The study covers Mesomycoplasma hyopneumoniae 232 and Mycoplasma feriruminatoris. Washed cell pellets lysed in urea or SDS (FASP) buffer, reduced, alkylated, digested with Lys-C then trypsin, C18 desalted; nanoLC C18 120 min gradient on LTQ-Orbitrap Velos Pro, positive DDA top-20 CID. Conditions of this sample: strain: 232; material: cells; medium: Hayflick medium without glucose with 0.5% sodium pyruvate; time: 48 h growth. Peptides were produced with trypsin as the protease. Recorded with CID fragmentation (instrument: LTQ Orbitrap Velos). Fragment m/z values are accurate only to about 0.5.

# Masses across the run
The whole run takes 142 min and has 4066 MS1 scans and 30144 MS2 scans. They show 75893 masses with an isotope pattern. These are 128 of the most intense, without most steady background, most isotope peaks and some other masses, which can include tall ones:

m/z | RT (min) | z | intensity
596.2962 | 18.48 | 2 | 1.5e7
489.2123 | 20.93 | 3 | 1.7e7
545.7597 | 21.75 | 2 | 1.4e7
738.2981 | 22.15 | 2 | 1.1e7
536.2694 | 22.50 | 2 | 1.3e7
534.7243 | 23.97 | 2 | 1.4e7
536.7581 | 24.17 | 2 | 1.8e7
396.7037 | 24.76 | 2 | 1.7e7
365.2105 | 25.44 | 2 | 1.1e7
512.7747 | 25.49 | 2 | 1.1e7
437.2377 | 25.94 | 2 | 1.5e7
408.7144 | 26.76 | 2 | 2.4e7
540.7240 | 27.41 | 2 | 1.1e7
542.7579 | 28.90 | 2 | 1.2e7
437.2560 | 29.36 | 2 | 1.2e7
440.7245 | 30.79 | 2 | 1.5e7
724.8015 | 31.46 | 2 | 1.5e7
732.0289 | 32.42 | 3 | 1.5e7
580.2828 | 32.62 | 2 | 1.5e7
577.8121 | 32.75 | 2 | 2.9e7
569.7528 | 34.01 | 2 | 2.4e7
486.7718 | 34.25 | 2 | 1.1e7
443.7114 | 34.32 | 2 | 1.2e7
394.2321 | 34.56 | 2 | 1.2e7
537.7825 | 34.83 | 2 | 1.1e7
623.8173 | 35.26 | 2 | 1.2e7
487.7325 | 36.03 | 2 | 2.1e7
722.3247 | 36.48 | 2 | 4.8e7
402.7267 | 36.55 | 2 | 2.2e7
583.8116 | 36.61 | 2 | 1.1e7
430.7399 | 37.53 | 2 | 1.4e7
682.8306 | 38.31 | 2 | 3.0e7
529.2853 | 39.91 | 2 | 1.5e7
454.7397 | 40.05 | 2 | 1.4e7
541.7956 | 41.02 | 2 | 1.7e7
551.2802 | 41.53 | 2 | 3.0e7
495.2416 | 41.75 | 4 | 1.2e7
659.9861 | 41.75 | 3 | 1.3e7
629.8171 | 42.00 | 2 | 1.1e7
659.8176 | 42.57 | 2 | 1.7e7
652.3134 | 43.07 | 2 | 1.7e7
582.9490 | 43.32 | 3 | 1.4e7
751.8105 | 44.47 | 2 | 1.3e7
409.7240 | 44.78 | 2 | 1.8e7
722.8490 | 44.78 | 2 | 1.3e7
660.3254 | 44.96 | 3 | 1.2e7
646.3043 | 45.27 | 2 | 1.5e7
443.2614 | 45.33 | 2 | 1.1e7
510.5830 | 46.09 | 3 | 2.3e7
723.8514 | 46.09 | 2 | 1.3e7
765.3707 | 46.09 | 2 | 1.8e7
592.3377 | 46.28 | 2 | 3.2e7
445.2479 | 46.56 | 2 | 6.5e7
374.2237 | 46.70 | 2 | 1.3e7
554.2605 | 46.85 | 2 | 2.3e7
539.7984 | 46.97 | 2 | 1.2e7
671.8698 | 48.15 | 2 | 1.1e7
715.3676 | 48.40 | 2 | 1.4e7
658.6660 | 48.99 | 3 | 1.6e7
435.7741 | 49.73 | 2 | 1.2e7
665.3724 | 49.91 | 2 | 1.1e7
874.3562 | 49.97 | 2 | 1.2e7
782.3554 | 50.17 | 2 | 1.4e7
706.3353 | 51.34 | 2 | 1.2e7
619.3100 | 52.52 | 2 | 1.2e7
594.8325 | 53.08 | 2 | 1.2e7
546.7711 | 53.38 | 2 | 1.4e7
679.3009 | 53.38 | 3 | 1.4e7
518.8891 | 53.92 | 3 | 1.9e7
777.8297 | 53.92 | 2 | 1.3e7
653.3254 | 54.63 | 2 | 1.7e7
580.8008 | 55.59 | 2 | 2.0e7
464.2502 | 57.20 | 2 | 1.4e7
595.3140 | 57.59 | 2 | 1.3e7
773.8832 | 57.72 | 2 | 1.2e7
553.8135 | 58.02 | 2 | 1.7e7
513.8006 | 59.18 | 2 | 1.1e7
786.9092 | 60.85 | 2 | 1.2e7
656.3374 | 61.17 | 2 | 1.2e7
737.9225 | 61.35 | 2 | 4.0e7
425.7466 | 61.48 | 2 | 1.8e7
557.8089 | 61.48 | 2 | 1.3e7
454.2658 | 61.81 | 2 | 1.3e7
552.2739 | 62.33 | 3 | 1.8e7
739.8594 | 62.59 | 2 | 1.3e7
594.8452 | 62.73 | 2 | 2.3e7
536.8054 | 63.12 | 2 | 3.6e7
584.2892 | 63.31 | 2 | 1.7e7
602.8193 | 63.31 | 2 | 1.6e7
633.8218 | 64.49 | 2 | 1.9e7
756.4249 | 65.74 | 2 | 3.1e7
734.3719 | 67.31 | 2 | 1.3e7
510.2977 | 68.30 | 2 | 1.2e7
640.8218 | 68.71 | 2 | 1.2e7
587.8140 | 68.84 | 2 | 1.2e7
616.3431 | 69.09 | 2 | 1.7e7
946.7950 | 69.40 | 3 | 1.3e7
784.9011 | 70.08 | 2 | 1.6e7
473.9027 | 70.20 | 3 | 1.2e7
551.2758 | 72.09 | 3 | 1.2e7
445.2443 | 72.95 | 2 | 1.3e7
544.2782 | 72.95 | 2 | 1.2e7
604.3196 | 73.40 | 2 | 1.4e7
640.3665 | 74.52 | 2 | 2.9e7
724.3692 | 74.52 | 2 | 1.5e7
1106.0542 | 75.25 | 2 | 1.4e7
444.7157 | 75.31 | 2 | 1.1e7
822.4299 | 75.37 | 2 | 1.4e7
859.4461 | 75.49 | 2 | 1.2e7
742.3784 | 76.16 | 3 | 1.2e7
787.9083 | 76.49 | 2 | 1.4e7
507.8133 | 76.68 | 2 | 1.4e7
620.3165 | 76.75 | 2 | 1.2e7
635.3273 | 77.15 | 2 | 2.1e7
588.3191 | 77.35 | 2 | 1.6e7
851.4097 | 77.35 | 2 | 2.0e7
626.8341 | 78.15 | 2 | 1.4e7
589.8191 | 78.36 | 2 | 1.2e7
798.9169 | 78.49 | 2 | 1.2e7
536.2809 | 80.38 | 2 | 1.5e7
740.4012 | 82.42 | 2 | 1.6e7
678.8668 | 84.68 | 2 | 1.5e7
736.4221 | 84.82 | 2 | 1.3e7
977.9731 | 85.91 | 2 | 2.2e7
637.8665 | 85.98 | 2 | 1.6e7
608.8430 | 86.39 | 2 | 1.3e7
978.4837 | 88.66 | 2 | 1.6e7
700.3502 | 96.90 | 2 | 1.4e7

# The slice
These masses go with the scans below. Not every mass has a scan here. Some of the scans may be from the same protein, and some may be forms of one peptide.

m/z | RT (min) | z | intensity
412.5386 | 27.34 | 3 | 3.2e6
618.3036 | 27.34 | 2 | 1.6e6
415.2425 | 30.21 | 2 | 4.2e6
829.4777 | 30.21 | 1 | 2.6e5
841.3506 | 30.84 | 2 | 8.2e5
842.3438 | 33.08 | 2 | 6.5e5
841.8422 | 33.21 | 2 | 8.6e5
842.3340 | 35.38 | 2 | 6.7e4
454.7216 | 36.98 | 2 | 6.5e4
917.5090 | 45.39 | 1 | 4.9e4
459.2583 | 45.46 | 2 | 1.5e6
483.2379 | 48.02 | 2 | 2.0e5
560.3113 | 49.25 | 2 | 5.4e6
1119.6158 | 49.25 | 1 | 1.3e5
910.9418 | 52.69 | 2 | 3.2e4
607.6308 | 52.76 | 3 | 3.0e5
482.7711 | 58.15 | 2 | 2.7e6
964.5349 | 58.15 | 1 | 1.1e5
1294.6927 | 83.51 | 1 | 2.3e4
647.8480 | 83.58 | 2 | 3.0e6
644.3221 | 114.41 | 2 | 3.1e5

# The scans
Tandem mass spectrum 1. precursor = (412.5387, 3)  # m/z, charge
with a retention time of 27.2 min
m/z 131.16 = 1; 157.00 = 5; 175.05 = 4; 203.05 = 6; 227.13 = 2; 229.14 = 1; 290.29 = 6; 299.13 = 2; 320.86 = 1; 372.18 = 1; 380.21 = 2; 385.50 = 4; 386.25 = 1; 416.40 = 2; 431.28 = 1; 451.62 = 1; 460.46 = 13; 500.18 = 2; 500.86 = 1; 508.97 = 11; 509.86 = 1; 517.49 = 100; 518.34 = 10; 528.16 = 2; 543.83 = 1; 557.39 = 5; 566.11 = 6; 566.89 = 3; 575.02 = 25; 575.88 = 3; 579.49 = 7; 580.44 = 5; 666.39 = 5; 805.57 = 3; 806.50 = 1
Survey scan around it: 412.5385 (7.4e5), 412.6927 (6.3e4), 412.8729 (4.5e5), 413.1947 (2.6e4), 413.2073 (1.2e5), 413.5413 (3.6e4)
Peak assignments: 579.49 [y4] | 290.29 [y4(2+)] | 805.57 [y6] | 460.46 [y7(2+)] | 517.49 [y8(2+)] | 575.02 [y9(2+)] | 203.05 [b2] | 431.28 [b4] | 806.50 [y6 iso1]
Rank 1: SDNNPEYLRK (99%)
From: PB1 domain-containing protein (mhp683, Q5ZZM4, Mesomycoplasma hyopneumoniae)

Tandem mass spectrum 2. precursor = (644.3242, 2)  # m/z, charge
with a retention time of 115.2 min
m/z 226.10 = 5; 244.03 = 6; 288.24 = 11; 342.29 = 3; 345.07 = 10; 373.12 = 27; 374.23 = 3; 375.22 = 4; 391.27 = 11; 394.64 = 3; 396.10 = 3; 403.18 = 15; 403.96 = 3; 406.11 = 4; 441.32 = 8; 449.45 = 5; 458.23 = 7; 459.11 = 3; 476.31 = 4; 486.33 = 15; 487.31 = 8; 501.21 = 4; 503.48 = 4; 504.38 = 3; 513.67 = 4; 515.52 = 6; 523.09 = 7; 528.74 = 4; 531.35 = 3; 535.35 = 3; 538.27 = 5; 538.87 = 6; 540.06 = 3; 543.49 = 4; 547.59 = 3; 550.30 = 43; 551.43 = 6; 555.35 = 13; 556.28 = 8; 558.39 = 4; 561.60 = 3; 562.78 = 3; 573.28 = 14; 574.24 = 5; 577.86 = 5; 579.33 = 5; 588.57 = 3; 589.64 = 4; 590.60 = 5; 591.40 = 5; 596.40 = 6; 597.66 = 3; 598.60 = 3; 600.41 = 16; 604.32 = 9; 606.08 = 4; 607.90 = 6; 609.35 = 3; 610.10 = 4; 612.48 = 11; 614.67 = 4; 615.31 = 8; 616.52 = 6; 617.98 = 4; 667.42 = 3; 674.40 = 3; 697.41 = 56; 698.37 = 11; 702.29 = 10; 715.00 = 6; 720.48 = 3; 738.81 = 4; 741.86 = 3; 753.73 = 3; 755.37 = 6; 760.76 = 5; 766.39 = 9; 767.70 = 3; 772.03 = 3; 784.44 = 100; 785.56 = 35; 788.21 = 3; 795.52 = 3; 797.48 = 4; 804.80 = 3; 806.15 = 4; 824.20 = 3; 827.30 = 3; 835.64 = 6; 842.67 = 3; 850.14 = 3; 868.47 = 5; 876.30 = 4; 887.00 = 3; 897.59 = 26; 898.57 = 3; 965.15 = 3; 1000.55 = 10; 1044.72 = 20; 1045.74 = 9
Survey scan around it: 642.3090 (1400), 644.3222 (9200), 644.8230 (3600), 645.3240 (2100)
Peak assignments: 288.24 [y2] | 403.18 [y3] | 550.30 [y4] | 697.41 [y5] | 784.44 [y6] | 897.59 [y7] | 1044.72 [y8] | 391.27 [b3] | 1000.55 [b8] | 766.39 [y6-18] | 226.10 [b2-18] | 373.12 [b3-18] | 486.33 [b4-18] | 573.28 [b5-18] | 868.47 [b7-17] | 476.31 [a4] | 551.43 [y4 iso1] | 698.37 [y5 iso1] | 785.56 [y6 iso1] | 898.57 [y7 iso1] | 1045.74 [y8 iso1]
Rank 1: ENFLSFFDLR (99%)
From: PB1 domain-containing protein (mhp683, Q5ZZM4, Mesomycoplasma hyopneumoniae)

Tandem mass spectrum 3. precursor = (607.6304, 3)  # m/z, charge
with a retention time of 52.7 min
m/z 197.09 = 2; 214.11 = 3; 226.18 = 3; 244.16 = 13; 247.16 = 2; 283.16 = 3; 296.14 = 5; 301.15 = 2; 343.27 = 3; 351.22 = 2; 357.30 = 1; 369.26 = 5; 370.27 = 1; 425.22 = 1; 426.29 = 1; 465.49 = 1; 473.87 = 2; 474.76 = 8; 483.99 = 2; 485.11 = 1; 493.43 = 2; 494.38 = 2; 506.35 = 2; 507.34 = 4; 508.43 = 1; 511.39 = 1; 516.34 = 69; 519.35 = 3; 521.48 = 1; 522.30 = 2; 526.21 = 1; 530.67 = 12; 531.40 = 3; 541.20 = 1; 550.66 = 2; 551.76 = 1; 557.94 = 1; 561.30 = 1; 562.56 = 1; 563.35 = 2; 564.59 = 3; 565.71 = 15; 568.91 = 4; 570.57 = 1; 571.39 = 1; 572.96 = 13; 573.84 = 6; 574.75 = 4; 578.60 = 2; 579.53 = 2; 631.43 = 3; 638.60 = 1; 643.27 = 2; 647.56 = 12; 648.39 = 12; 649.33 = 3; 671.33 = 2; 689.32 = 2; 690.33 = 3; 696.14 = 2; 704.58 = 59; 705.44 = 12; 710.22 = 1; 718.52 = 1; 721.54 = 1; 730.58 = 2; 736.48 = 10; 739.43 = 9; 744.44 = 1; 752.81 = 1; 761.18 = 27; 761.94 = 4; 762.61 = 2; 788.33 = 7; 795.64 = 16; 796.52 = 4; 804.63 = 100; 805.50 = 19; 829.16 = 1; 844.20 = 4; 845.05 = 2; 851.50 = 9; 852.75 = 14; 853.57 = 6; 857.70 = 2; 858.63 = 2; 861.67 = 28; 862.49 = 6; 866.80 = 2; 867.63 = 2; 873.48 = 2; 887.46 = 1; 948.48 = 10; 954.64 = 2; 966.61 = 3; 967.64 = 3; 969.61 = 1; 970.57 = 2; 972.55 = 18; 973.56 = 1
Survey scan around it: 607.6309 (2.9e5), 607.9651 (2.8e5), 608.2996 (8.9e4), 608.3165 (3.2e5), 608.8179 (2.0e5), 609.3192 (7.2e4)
Peak assignments: 519.35 [y4] | 516.34 [y8(2+)] | 647.56 [y10(2+)] | 704.58 [y11(2+)] | 804.63 [y13(2+)] | 861.67 [y14(2+)] | 214.11 [b2] | 473.87 [b8(2+)] | 530.67 [b9(2+)] | 795.64 [y13-18(2+)] | 283.16 [b3-18] | 761.18 [y12(2+) or y6] | 852.75 [y14-18(2+) or y14-17(2+)]
Rank 1: VNSINFDRNIEENEK (99%)
From: PB1 domain-containing protein (mhp683, Q5ZZM4, Mesomycoplasma hyopneumoniae)

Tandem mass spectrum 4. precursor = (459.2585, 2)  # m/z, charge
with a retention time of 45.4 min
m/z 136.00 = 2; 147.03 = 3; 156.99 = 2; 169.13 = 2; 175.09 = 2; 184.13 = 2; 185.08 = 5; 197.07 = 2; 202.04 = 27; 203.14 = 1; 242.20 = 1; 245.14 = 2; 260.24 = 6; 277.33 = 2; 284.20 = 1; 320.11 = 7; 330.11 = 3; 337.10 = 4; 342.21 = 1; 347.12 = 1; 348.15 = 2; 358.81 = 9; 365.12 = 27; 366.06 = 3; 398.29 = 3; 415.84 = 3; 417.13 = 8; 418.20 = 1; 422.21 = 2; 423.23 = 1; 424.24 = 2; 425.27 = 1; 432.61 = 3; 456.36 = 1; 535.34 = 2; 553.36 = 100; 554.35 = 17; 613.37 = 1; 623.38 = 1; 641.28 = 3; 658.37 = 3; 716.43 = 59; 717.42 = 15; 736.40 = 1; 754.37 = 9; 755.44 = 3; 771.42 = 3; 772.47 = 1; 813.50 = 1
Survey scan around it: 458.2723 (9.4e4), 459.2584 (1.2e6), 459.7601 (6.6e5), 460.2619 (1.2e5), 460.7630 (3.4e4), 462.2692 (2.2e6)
Peak assignments: 147.03 [y1] | 260.24 [y2] | 553.36 [y5] | 716.43 [y6] | 358.81 [y6(2+)] | 415.84 [y7(2+)] | 202.04 [b2] | 365.12 [b3] | 658.37 [b6] | 771.42 [b7] | 535.34 [y5-18] | 185.08 [b2-17] | 641.28 [b6-17] | 754.37 [b7-17] | 337.10 [a3] | 136.00 [imm Y] | 366.06 [b3 iso1] | 554.35 [y5 iso1] | 717.42 [y6 iso1] | 755.44 [b7-17 iso1] | 772.47 [b7 iso1]
Rank 1: SNYPPVLK (99%)
From: PB1 domain-containing protein (mhp683, Q5ZZM4, Mesomycoplasma hyopneumoniae)

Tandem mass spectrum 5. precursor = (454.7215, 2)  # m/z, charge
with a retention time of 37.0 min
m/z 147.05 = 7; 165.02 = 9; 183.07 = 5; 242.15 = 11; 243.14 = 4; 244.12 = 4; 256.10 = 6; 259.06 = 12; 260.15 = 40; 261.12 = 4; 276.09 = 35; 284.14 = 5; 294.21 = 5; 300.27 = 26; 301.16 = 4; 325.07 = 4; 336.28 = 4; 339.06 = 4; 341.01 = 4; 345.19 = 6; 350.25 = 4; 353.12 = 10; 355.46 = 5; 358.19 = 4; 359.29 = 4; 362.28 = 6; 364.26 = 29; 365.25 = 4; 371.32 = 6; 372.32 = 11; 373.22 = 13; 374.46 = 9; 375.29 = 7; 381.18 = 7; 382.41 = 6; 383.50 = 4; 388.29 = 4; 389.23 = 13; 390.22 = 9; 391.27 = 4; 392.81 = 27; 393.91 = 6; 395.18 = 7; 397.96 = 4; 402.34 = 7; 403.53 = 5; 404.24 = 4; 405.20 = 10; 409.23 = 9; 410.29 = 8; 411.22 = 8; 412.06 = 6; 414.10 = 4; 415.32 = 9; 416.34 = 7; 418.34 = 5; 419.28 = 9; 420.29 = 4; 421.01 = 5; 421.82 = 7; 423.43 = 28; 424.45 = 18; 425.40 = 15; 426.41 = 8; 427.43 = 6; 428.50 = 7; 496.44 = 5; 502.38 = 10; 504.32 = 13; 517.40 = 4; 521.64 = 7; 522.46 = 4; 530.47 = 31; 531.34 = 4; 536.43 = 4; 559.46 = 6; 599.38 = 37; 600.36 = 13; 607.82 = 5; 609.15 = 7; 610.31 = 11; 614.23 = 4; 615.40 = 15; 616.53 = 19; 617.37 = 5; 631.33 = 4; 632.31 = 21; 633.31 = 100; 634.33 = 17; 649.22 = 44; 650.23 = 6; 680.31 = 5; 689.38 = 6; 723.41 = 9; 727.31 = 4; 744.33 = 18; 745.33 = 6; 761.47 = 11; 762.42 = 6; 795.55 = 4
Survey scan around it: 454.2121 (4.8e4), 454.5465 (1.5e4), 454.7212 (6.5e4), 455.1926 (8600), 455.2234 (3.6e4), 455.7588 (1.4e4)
Peak assignments: 147.05 [y1] | 260.15 [y2] | 504.32 [y4] | 633.31 [y5] | 761.47 [y6] | 276.09 [b2] | 405.20 [b3] | 649.22 [b5] | 242.15 [y2-18] | 358.19 [y3-17] | 259.06 [b2-17] | 744.33 [b6-18 or y6-17] | 634.33 [y5 iso1] | 650.23 [b5 iso1]
Rank 1: FQEEDLK (99%)
From: PB1 domain-containing protein (mhp683, Q5ZZM4, Mesomycoplasma hyopneumoniae)

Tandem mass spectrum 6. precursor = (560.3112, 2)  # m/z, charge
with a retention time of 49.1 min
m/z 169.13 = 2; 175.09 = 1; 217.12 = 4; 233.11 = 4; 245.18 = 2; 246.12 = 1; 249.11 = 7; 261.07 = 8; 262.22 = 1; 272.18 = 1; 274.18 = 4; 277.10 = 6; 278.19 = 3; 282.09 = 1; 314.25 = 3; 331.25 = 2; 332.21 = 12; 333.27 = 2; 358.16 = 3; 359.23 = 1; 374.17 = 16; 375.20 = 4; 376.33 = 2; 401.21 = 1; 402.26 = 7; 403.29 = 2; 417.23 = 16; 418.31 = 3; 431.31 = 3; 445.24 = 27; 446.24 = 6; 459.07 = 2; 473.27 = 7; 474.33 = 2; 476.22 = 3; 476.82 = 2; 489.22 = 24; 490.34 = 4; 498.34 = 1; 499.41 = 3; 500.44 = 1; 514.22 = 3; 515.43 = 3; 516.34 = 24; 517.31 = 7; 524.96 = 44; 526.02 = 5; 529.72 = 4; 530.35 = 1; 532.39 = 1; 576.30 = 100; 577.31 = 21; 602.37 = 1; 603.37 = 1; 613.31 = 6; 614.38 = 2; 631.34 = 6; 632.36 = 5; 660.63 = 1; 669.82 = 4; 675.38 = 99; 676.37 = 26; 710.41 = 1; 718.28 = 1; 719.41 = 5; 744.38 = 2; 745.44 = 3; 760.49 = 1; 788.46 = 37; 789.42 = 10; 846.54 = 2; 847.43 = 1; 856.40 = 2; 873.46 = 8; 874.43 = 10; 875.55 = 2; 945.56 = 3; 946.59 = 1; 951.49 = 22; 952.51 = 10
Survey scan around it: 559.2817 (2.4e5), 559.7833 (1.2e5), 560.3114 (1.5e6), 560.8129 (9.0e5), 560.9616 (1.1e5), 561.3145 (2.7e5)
Peak assignments: 274.18 [y2] | 402.26 [y3] | 489.22 [y4] | 576.30 [y5] | 675.38 [y6] | 788.46 [y7] | 951.49 [y8] | 476.22 [y8(2+)] | 524.96 [y9(2+)] | 169.13 [b2] | 332.21 [b3] | 445.24 [b4] | 631.34 [b6] | 846.54 [b8] | 945.56 [b9] | 314.25 [b3-18] | 613.31 [b6-18] | 417.23 [a4] | 403.29 [y3 iso1] | 446.24 [b4 iso1] | 490.34 [y4 iso1] | 577.31 [y5 iso1] | 614.38 [b6-18 iso1] | 676.37 [y6 iso1] | 789.42 [y7 iso1] | 847.43 [b8 iso1] | 946.59 [b9 iso1] | 952.51 [y8 iso1]
Rank 1: APYLVSSQVR (99%)
From: PB1 domain-containing protein (mhp683, Q5ZZM4, Mesomycoplasma hyopneumoniae)

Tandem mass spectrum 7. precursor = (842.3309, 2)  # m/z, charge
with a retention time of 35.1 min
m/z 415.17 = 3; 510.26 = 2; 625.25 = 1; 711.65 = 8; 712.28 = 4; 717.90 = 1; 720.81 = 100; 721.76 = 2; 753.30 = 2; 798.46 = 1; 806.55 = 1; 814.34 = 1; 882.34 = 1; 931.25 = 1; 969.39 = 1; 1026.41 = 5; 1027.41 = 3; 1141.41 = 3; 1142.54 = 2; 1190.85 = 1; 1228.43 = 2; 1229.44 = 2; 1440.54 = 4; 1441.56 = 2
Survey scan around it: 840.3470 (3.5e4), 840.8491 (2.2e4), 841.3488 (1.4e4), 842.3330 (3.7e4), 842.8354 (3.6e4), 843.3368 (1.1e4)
Peak assignments: 510.26 [y4] | 625.25 [y5] | 753.30 [y6] | 1026.41 [y9] | 1141.41 [y10] | 1440.54 [y13] | 720.81 [y13(2+)] | 931.25 [b9] | 711.65 [y13-18(2+)] | 1027.41 [y9 iso1] | 1142.54 [y10 iso1] | 1441.56 [y13 iso1]
Rank 1: NEPN[Deamidated]SN[Deamidated]GSEQDSFEK (95%)
From: PB1 domain-containing protein (mhp683, Q5ZZM4, Mesomycoplasma hyopneumoniae)

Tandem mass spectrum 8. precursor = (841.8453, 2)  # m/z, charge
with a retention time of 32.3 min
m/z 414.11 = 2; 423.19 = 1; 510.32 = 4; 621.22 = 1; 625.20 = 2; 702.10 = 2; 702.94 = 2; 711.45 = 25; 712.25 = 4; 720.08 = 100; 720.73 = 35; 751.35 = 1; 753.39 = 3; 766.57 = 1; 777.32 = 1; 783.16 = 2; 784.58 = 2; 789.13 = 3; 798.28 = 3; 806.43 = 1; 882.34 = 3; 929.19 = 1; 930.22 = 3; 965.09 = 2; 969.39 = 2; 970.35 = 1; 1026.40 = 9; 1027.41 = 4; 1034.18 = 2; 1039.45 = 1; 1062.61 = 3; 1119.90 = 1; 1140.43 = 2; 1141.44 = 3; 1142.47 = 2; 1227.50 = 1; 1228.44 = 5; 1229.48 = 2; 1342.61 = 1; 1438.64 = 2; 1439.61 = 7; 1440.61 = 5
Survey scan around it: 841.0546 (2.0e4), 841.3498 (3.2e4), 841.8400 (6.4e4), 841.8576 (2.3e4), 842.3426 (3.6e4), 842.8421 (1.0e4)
Against scan 7, this peptide measures about 0.97 Da lighter. Recurring here: that scan's y4, y6, y9 and y10.
Peak assignments: 423.19 [y3] | 510.32 [y4] | 753.39 [y6] | 882.34 [y7] | 969.39 [y8] | 1026.40 [y9] | 1141.44 [y10] | 1228.44 [y11] | 1439.61 [y13] | 720.08 [y13(2+)] | 930.22 [b9] | 711.45 [y13-18(2+)] | 970.35 [y8 iso1] | 1027.41 [y9 iso1] | 1142.47 [y10 iso1] | 1229.48 [y11 iso1] | 1440.61 [y13 iso1]
Rank 1: NEPNSN[Deamidated]GSEQDSFEK (80%); NEPN[Deamidated]SNGSEQDSFEK (10%)
From: PB1 domain-containing protein (mhp683, Q5ZZM4, Mesomycoplasma hyopneumoniae)

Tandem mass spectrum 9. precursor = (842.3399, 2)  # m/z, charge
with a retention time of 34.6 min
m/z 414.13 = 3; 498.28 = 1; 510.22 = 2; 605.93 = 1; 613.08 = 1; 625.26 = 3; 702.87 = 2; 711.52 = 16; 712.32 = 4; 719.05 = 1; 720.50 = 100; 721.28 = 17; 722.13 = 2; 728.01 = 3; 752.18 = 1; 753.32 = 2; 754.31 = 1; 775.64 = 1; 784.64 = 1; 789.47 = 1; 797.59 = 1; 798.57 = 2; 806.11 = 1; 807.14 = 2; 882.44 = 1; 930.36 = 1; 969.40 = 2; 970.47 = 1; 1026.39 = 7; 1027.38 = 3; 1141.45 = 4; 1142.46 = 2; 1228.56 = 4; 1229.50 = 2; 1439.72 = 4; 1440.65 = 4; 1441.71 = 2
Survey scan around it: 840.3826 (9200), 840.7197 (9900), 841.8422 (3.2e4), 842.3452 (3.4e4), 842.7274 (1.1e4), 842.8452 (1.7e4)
Peak assignments: 510.22 [y4] | 625.26 [y5] | 753.32 [y6] | 1026.39 [y9] | 1141.45 [y10] | 1228.56 [y11] | 1439.72 [y13] | 720.50 [y13(2+)] | 930.36 [b9] | 711.52 [y13-18(2+)] | 1027.38 [y9 iso1] | 1142.46 [y10 iso1] | 1229.50 [y11 iso1] | 1440.65 [y13 iso1]
Rank 1: NEPNSN[Deamidated]GSEQDSFEK via the M+1 peak (85%)
From: PB1 domain-containing protein (mhp683, Q5ZZM4, Mesomycoplasma hyopneumoniae)

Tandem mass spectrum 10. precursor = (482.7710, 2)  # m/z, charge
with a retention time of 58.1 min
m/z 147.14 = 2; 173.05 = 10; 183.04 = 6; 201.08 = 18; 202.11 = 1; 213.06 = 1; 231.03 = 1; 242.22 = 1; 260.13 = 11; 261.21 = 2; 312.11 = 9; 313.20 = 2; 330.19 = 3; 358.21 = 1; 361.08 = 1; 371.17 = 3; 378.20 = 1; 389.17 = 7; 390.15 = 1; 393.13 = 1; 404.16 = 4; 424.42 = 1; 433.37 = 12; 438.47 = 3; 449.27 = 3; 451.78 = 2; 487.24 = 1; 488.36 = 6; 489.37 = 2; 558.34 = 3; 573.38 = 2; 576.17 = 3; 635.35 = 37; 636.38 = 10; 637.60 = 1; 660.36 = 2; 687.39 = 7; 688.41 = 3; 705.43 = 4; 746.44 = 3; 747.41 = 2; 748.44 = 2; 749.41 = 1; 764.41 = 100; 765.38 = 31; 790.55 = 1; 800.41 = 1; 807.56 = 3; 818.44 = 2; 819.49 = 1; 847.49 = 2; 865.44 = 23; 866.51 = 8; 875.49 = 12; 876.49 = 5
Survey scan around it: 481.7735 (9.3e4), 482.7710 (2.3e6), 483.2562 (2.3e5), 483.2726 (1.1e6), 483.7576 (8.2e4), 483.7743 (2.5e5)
Peak assignments: 260.13 [y2] | 389.17 [y3] | 488.36 [y4] | 635.35 [y5] | 764.41 [y6] | 865.44 [y7] | 433.37 [y7(2+)] | 201.08 [b2] | 330.19 [b3] | 576.17 [b5] | 705.43 [b6] | 371.17 [y3-18] | 746.44 [y6-18] | 183.04 [b2-18] | 312.11 [b3-18] | 558.34 [b5-18] | 687.39 [b6-18] | 173.05 [a2] | 449.27 [a4] | 390.15 [y3 iso1] | 489.37 [y4 iso1] | 636.38 [y5 iso1] | 688.41 [b6-18 iso1] | 765.38 [y6 iso1] | 866.51 [y7 iso1]
Rank 1: VTEFVEIK (99%)
From: PB1 domain-containing protein (mhp683, Q5ZZM4, Mesomycoplasma hyopneumoniae)

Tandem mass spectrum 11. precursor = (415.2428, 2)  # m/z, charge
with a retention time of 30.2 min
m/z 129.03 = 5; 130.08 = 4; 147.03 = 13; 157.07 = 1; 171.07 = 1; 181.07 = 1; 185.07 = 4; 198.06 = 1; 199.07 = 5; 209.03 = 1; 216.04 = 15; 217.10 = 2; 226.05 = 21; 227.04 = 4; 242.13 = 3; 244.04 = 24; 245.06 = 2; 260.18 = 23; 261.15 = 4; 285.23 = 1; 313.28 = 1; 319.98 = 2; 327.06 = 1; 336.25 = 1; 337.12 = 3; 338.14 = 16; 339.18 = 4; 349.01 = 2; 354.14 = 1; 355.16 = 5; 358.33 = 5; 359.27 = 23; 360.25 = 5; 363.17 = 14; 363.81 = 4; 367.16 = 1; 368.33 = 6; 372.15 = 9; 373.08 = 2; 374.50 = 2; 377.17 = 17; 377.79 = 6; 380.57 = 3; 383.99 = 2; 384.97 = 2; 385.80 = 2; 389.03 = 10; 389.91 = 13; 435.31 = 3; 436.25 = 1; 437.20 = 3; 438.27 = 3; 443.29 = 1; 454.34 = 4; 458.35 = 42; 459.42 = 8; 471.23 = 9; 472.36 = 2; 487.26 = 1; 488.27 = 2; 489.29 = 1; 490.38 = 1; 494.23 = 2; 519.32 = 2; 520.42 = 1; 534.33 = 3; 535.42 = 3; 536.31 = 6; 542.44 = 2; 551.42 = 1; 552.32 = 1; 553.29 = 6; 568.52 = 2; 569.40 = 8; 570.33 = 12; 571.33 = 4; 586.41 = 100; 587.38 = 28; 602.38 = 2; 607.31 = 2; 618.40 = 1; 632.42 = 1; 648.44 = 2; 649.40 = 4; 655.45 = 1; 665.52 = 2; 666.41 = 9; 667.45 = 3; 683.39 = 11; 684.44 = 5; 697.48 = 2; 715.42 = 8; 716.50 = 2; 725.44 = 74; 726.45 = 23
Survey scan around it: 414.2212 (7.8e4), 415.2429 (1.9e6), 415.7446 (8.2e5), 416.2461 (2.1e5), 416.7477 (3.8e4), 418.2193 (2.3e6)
Peak assignments: 147.03 [y1] | 260.18 [y2] | 359.27 [y3] | 458.35 [y4] | 586.41 [y5] | 715.42 [y6] | 244.04 [b2] | 372.15 [b3] | 471.23 [b4] | 570.33 [b5] | 683.39 [b6] | 569.40 [y5-17] | 226.05 [b2-18] | 355.16 [b3-17] | 553.29 [b5-17] | 666.41 [b6-17] | 216.04 [a2] | 360.25 [y3 iso1] | 373.08 [b3 iso1] | 459.42 [y4 iso1] | 472.36 [b4 iso1] | 571.33 [b5 iso1] | 587.38 [y5 iso1] | 667.45 [b6-17 iso1] | 684.44 [b6 iso1] | 716.50 [y6 iso1]
Rank 1: NEQVVLK (99%)
From: PB1 domain-containing protein (mhp683, Q5ZZM4, Mesomycoplasma hyopneumoniae)

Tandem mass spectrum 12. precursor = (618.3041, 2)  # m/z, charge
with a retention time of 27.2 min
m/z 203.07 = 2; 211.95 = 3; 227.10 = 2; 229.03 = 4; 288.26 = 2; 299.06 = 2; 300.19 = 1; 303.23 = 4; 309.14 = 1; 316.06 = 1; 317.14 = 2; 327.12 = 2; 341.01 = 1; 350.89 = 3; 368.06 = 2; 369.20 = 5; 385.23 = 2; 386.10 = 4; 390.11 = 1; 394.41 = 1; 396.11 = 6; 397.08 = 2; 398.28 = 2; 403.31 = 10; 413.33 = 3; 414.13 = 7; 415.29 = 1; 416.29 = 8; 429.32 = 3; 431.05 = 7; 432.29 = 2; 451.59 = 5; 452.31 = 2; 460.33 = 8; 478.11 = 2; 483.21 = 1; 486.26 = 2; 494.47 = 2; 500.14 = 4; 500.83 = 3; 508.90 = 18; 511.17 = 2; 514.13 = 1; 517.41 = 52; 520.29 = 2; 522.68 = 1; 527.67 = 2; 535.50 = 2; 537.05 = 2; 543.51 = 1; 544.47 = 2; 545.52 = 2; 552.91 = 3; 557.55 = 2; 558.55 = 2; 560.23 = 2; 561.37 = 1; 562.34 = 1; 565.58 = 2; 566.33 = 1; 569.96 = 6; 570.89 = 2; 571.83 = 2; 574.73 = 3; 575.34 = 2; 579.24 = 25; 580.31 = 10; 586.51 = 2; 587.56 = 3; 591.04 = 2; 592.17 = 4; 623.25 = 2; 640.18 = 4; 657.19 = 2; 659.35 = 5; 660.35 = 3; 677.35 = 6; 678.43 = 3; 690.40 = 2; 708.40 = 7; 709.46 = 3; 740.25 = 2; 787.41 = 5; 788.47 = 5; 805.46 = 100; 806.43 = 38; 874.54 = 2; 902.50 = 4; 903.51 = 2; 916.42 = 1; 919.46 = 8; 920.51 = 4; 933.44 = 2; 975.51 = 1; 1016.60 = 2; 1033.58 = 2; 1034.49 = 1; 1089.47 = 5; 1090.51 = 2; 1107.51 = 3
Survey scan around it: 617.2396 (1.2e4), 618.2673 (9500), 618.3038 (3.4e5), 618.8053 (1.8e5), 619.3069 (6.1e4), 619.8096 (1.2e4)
Same neutral mass as scan 1, at another charge and at about the same time. Shared peaks include scan 1's b2, b4, y4, y6, y7(2+), y8(2+) and y9(2+).
Peak assignments: 303.23 [y2] | 416.29 [y3] | 579.24 [y4] | 708.40 [y5] | 805.46 [y6] | 403.31 [y6(2+)] | 919.46 [y7] | 460.33 [y7(2+)] | 517.41 [y8(2+)] | 574.73 [y9(2+)] | 203.07 [b2] | 431.05 [b4] | 657.19 [b6] | 1089.47 [b9] | 787.41 [y6-18] | 902.50 [y7-17] | 299.06 [b3-18] | 414.13 [b4-17] | 511.17 [b5-17] | 640.18 [b6-17] | 415.29 [b4-17 iso1] | 580.31 [y4 iso1] | 709.46 [y5 iso1] | 806.43 [y6 iso1] | 903.51 [y7-17 iso1] | 920.51 [y7 iso1] | 1090.51 [b9 iso1]
Rank 1: SDNNPEYLRK (99%)
From: PB1 domain-containing protein (mhp683, Q5ZZM4, Mesomycoplasma hyopneumoniae)

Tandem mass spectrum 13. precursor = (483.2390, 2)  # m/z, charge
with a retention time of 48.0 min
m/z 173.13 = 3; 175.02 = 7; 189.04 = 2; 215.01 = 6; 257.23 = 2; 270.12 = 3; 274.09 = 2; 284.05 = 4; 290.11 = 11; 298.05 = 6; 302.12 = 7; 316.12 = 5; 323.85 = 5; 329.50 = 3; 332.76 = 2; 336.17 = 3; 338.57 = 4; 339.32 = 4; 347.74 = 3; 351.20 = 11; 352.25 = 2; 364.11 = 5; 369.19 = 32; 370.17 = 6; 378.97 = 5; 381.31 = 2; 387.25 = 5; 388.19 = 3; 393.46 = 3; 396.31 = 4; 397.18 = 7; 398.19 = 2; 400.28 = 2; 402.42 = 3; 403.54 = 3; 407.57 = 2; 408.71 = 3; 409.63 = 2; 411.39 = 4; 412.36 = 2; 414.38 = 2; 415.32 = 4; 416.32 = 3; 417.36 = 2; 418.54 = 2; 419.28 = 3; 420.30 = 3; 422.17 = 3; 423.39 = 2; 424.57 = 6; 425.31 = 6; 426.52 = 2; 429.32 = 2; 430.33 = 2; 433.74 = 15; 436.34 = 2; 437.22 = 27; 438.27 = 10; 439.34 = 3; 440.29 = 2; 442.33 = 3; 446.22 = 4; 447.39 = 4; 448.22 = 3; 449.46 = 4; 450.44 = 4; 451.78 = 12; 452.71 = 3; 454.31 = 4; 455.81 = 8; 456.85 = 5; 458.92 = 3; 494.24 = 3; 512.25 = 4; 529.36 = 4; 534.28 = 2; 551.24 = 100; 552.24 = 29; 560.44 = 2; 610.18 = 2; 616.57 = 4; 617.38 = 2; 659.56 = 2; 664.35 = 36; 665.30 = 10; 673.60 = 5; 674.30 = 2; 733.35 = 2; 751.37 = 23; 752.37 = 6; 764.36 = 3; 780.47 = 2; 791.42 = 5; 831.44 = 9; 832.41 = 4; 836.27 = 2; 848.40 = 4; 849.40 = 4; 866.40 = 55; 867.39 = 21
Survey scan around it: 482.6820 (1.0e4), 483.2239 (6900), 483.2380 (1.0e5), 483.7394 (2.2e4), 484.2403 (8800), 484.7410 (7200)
Peak assignments: 175.02 [y1] | 290.11 [y2] | 437.22 [y3] | 551.24 [y4] | 664.35 [y5] | 751.37 [y6] | 866.40 [y7] | 433.74 [y7(2+)] | 215.01 [b2] | 302.12 [b3] | 791.42 [b7] | 733.35 [y6-18] | 848.40 [y7-18] | 284.05 [b3-18] | 397.18 [b4-18] | 512.25 [b5-17] | 274.09 [a3] | 438.27 [y3 iso1] | 552.24 [y4 iso1] | 665.30 [y5 iso1] | 752.37 [y6 iso1] | 867.39 [y7 iso1]
Rank 1: VN[Deamidated]SINFDR (99%)
From: PB1 domain-containing protein (mhp683, Q5ZZM4, Mesomycoplasma hyopneumoniae)

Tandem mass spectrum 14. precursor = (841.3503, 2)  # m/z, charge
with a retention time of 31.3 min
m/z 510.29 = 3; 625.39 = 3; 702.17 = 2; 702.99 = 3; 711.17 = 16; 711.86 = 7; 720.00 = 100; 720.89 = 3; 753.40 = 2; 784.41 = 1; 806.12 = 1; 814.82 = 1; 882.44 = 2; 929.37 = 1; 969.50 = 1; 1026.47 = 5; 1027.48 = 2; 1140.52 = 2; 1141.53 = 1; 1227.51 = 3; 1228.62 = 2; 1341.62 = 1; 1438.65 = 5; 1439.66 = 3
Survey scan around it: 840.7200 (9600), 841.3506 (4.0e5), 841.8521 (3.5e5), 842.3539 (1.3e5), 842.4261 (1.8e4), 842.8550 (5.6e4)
Relative to scan 7, the neutral mass is about 1.96 Da lighter. Shared peaks include scan 7's y4, y5, y6 and y9.
Peak assignments: 510.29 [y4] | 625.39 [y5] | 753.40 [y6] | 882.44 [y7] | 969.50 [y8] | 1026.47 [y9] | 1140.52 [y10] | 1227.51 [y11] | 1341.62 [y12] | 1438.65 [y13] | 720.00 [y13(2+)] | 929.37 [b9] | 711.17 [y13-18(2+)] | 1027.48 [y9 iso1] | 1141.53 [y10 iso1] | 1228.62 [y11 iso1] | 1439.66 [y13 iso1]
Rank 1: NEPNSNGSEQDSFEK (99%)
From: PB1 domain-containing protein (mhp683, Q5ZZM4, Mesomycoplasma hyopneumoniae)

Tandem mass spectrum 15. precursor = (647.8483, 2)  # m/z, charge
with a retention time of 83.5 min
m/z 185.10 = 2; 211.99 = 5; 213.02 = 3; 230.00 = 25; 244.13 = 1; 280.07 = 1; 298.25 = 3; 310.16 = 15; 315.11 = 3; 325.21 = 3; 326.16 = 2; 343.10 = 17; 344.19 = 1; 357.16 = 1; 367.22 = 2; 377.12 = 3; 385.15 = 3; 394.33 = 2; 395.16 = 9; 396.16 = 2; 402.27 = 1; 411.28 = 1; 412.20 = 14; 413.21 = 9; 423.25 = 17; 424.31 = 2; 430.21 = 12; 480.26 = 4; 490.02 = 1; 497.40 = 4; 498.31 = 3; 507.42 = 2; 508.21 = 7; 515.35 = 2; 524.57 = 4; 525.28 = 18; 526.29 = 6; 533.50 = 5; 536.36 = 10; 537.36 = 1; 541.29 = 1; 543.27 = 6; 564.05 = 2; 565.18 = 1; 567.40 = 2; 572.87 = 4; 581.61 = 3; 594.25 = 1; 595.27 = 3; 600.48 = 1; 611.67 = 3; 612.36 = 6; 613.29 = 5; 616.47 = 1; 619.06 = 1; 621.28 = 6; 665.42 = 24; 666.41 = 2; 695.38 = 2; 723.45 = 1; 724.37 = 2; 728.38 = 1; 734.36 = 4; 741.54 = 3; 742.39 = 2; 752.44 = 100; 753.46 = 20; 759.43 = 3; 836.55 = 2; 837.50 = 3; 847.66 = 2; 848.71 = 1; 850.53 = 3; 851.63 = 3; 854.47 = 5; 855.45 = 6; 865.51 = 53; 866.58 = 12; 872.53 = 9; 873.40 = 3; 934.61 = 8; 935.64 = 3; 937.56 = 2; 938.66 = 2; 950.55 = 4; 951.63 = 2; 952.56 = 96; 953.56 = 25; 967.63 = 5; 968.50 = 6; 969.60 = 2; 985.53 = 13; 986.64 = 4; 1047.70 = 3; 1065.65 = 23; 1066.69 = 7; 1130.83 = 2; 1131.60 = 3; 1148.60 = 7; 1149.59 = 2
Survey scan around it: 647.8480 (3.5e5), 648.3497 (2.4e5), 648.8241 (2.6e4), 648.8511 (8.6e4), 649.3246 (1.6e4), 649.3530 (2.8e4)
Peak assignments: 310.16 [y2] | 423.25 [y3] | 536.36 [y4] | 665.42 [y5] | 752.44 [y6] | 865.51 [y7] | 952.56 [y8] | 1065.65 [y9] | 230.00 [b2] | 343.10 [b3] | 430.21 [b4] | 543.27 [b5] | 759.43 [b7] | 872.53 [b8] | 985.53 [b9] | 1148.60 [b10] | 734.36 [y6-18] | 934.61 [y8-18] | 1047.70 [y9-18] | 211.99 [b2-18] | 325.21 [b3-18] | 412.20 [b4-18] | 525.28 [b5-18] | 612.36 [b6-18] | 854.47 [b8-18] | 855.45 [b8-17] | 968.50 [b9-17] | 1131.60 [b10-17] | 315.11 [a3] | 424.31 [y3 iso1] | 537.36 [y4 iso1] | 666.41 [y5 iso1] | 753.46 [y6 iso1] | 866.58 [y7 iso1] | 873.40 [b8 iso1] | 935.64 [y8-18 iso1] | 953.56 [y8 iso1] | 969.60 [b9-17 iso1] | 986.64 [b9 iso1] | 1066.69 [y9 iso1] | 1149.59 [b10 iso1]
Rank 1: DNLSLSEIIYK (99%)
From: PB1 domain-containing protein (mhp683, Q5ZZM4, Mesomycoplasma hyopneumoniae)

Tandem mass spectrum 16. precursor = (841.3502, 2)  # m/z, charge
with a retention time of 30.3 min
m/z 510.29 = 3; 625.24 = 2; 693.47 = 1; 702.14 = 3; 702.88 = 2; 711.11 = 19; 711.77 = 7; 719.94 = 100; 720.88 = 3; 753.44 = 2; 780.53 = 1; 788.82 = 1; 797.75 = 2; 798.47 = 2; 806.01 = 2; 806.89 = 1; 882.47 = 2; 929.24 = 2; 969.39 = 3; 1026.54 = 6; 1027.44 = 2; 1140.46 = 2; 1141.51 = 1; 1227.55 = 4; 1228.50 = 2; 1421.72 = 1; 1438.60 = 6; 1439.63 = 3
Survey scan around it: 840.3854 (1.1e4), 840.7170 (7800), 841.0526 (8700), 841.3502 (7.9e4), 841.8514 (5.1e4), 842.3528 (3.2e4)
Same precursor as scan 14. Shared peaks include scan 14's y6, y7, y8, y9, y10, y11, y13 and y13(2+).
Peak assignments: 510.29 [y4] | 753.44 [y6] | 882.47 [y7] | 969.39 [y8] | 1026.54 [y9] | 1140.46 [y10] | 1227.55 [y11] | 1438.60 [y13] | 719.94 [y13(2+)] | 929.24 [b9] | 711.11 [y13-18(2+)] | 1027.44 [y9 iso1] | 1141.51 [y10 iso1] | 1228.50 [y11 iso1] | 1439.63 [y13 iso1]
Rank 1: NEPNSNGSEQDSFEK (99%)
From: PB1 domain-containing protein (mhp683, Q5ZZM4, Mesomycoplasma hyopneumoniae)

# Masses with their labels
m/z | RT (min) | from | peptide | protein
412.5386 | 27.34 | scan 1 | SDNNPEYLRK | mhp683
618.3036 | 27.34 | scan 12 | SDNNPEYLRK | mhp683
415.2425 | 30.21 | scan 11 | NEQVVLK | mhp683
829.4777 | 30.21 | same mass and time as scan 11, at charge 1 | NEQVVLK | mhp683
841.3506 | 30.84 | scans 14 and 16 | NEPNSNGSEQDSFEK | mhp683
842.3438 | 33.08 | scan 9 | NEPNSN[Deamidated]GSEQDSFEK via the M+1 peak | mhp683
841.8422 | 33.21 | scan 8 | NEPNSN[Deamidated]GSEQDSFEK (site uncertain) | mhp683
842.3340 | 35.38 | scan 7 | NEPN[Deamidated]SN[Deamidated]GSEQDSFEK | mhp683
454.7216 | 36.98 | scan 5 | FQEEDLK | mhp683
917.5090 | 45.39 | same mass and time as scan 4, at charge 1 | SNYPPVLK | mhp683
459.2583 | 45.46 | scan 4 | SNYPPVLK | mhp683
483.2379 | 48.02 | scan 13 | VN[Deamidated]SINFDR | mhp683
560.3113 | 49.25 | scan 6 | APYLVSSQVR | mhp683
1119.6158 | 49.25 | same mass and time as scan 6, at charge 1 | APYLVSSQVR | mhp683
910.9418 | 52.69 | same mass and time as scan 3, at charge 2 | VNSINFDRNIEENEK | mhp683
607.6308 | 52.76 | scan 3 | VNSINFDRNIEENEK | mhp683
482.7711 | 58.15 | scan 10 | VTEFVEIK | mhp683
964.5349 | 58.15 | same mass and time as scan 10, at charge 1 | VTEFVEIK | mhp683
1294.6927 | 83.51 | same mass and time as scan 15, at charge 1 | DNLSLSEIIYK | mhp683
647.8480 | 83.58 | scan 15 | DNLSLSEIIYK | mhp683
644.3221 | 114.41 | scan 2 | ENFLSFFDLR | mhp683

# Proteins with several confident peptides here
- Scans 1, 2, 3, 4, 5, 6, 7, 8, 9, 10, 11, 12, 13, 14, 15 and 16: 11 peptides of PB1 domain-containing protein (mhp683, Q5ZZM4, Mesomycoplasma hyopneumoniae). These scans cover residues 342-349, 359-379, 402-423, 426-435, 451-465, 471-477 and 491-508 of its 1194 residues.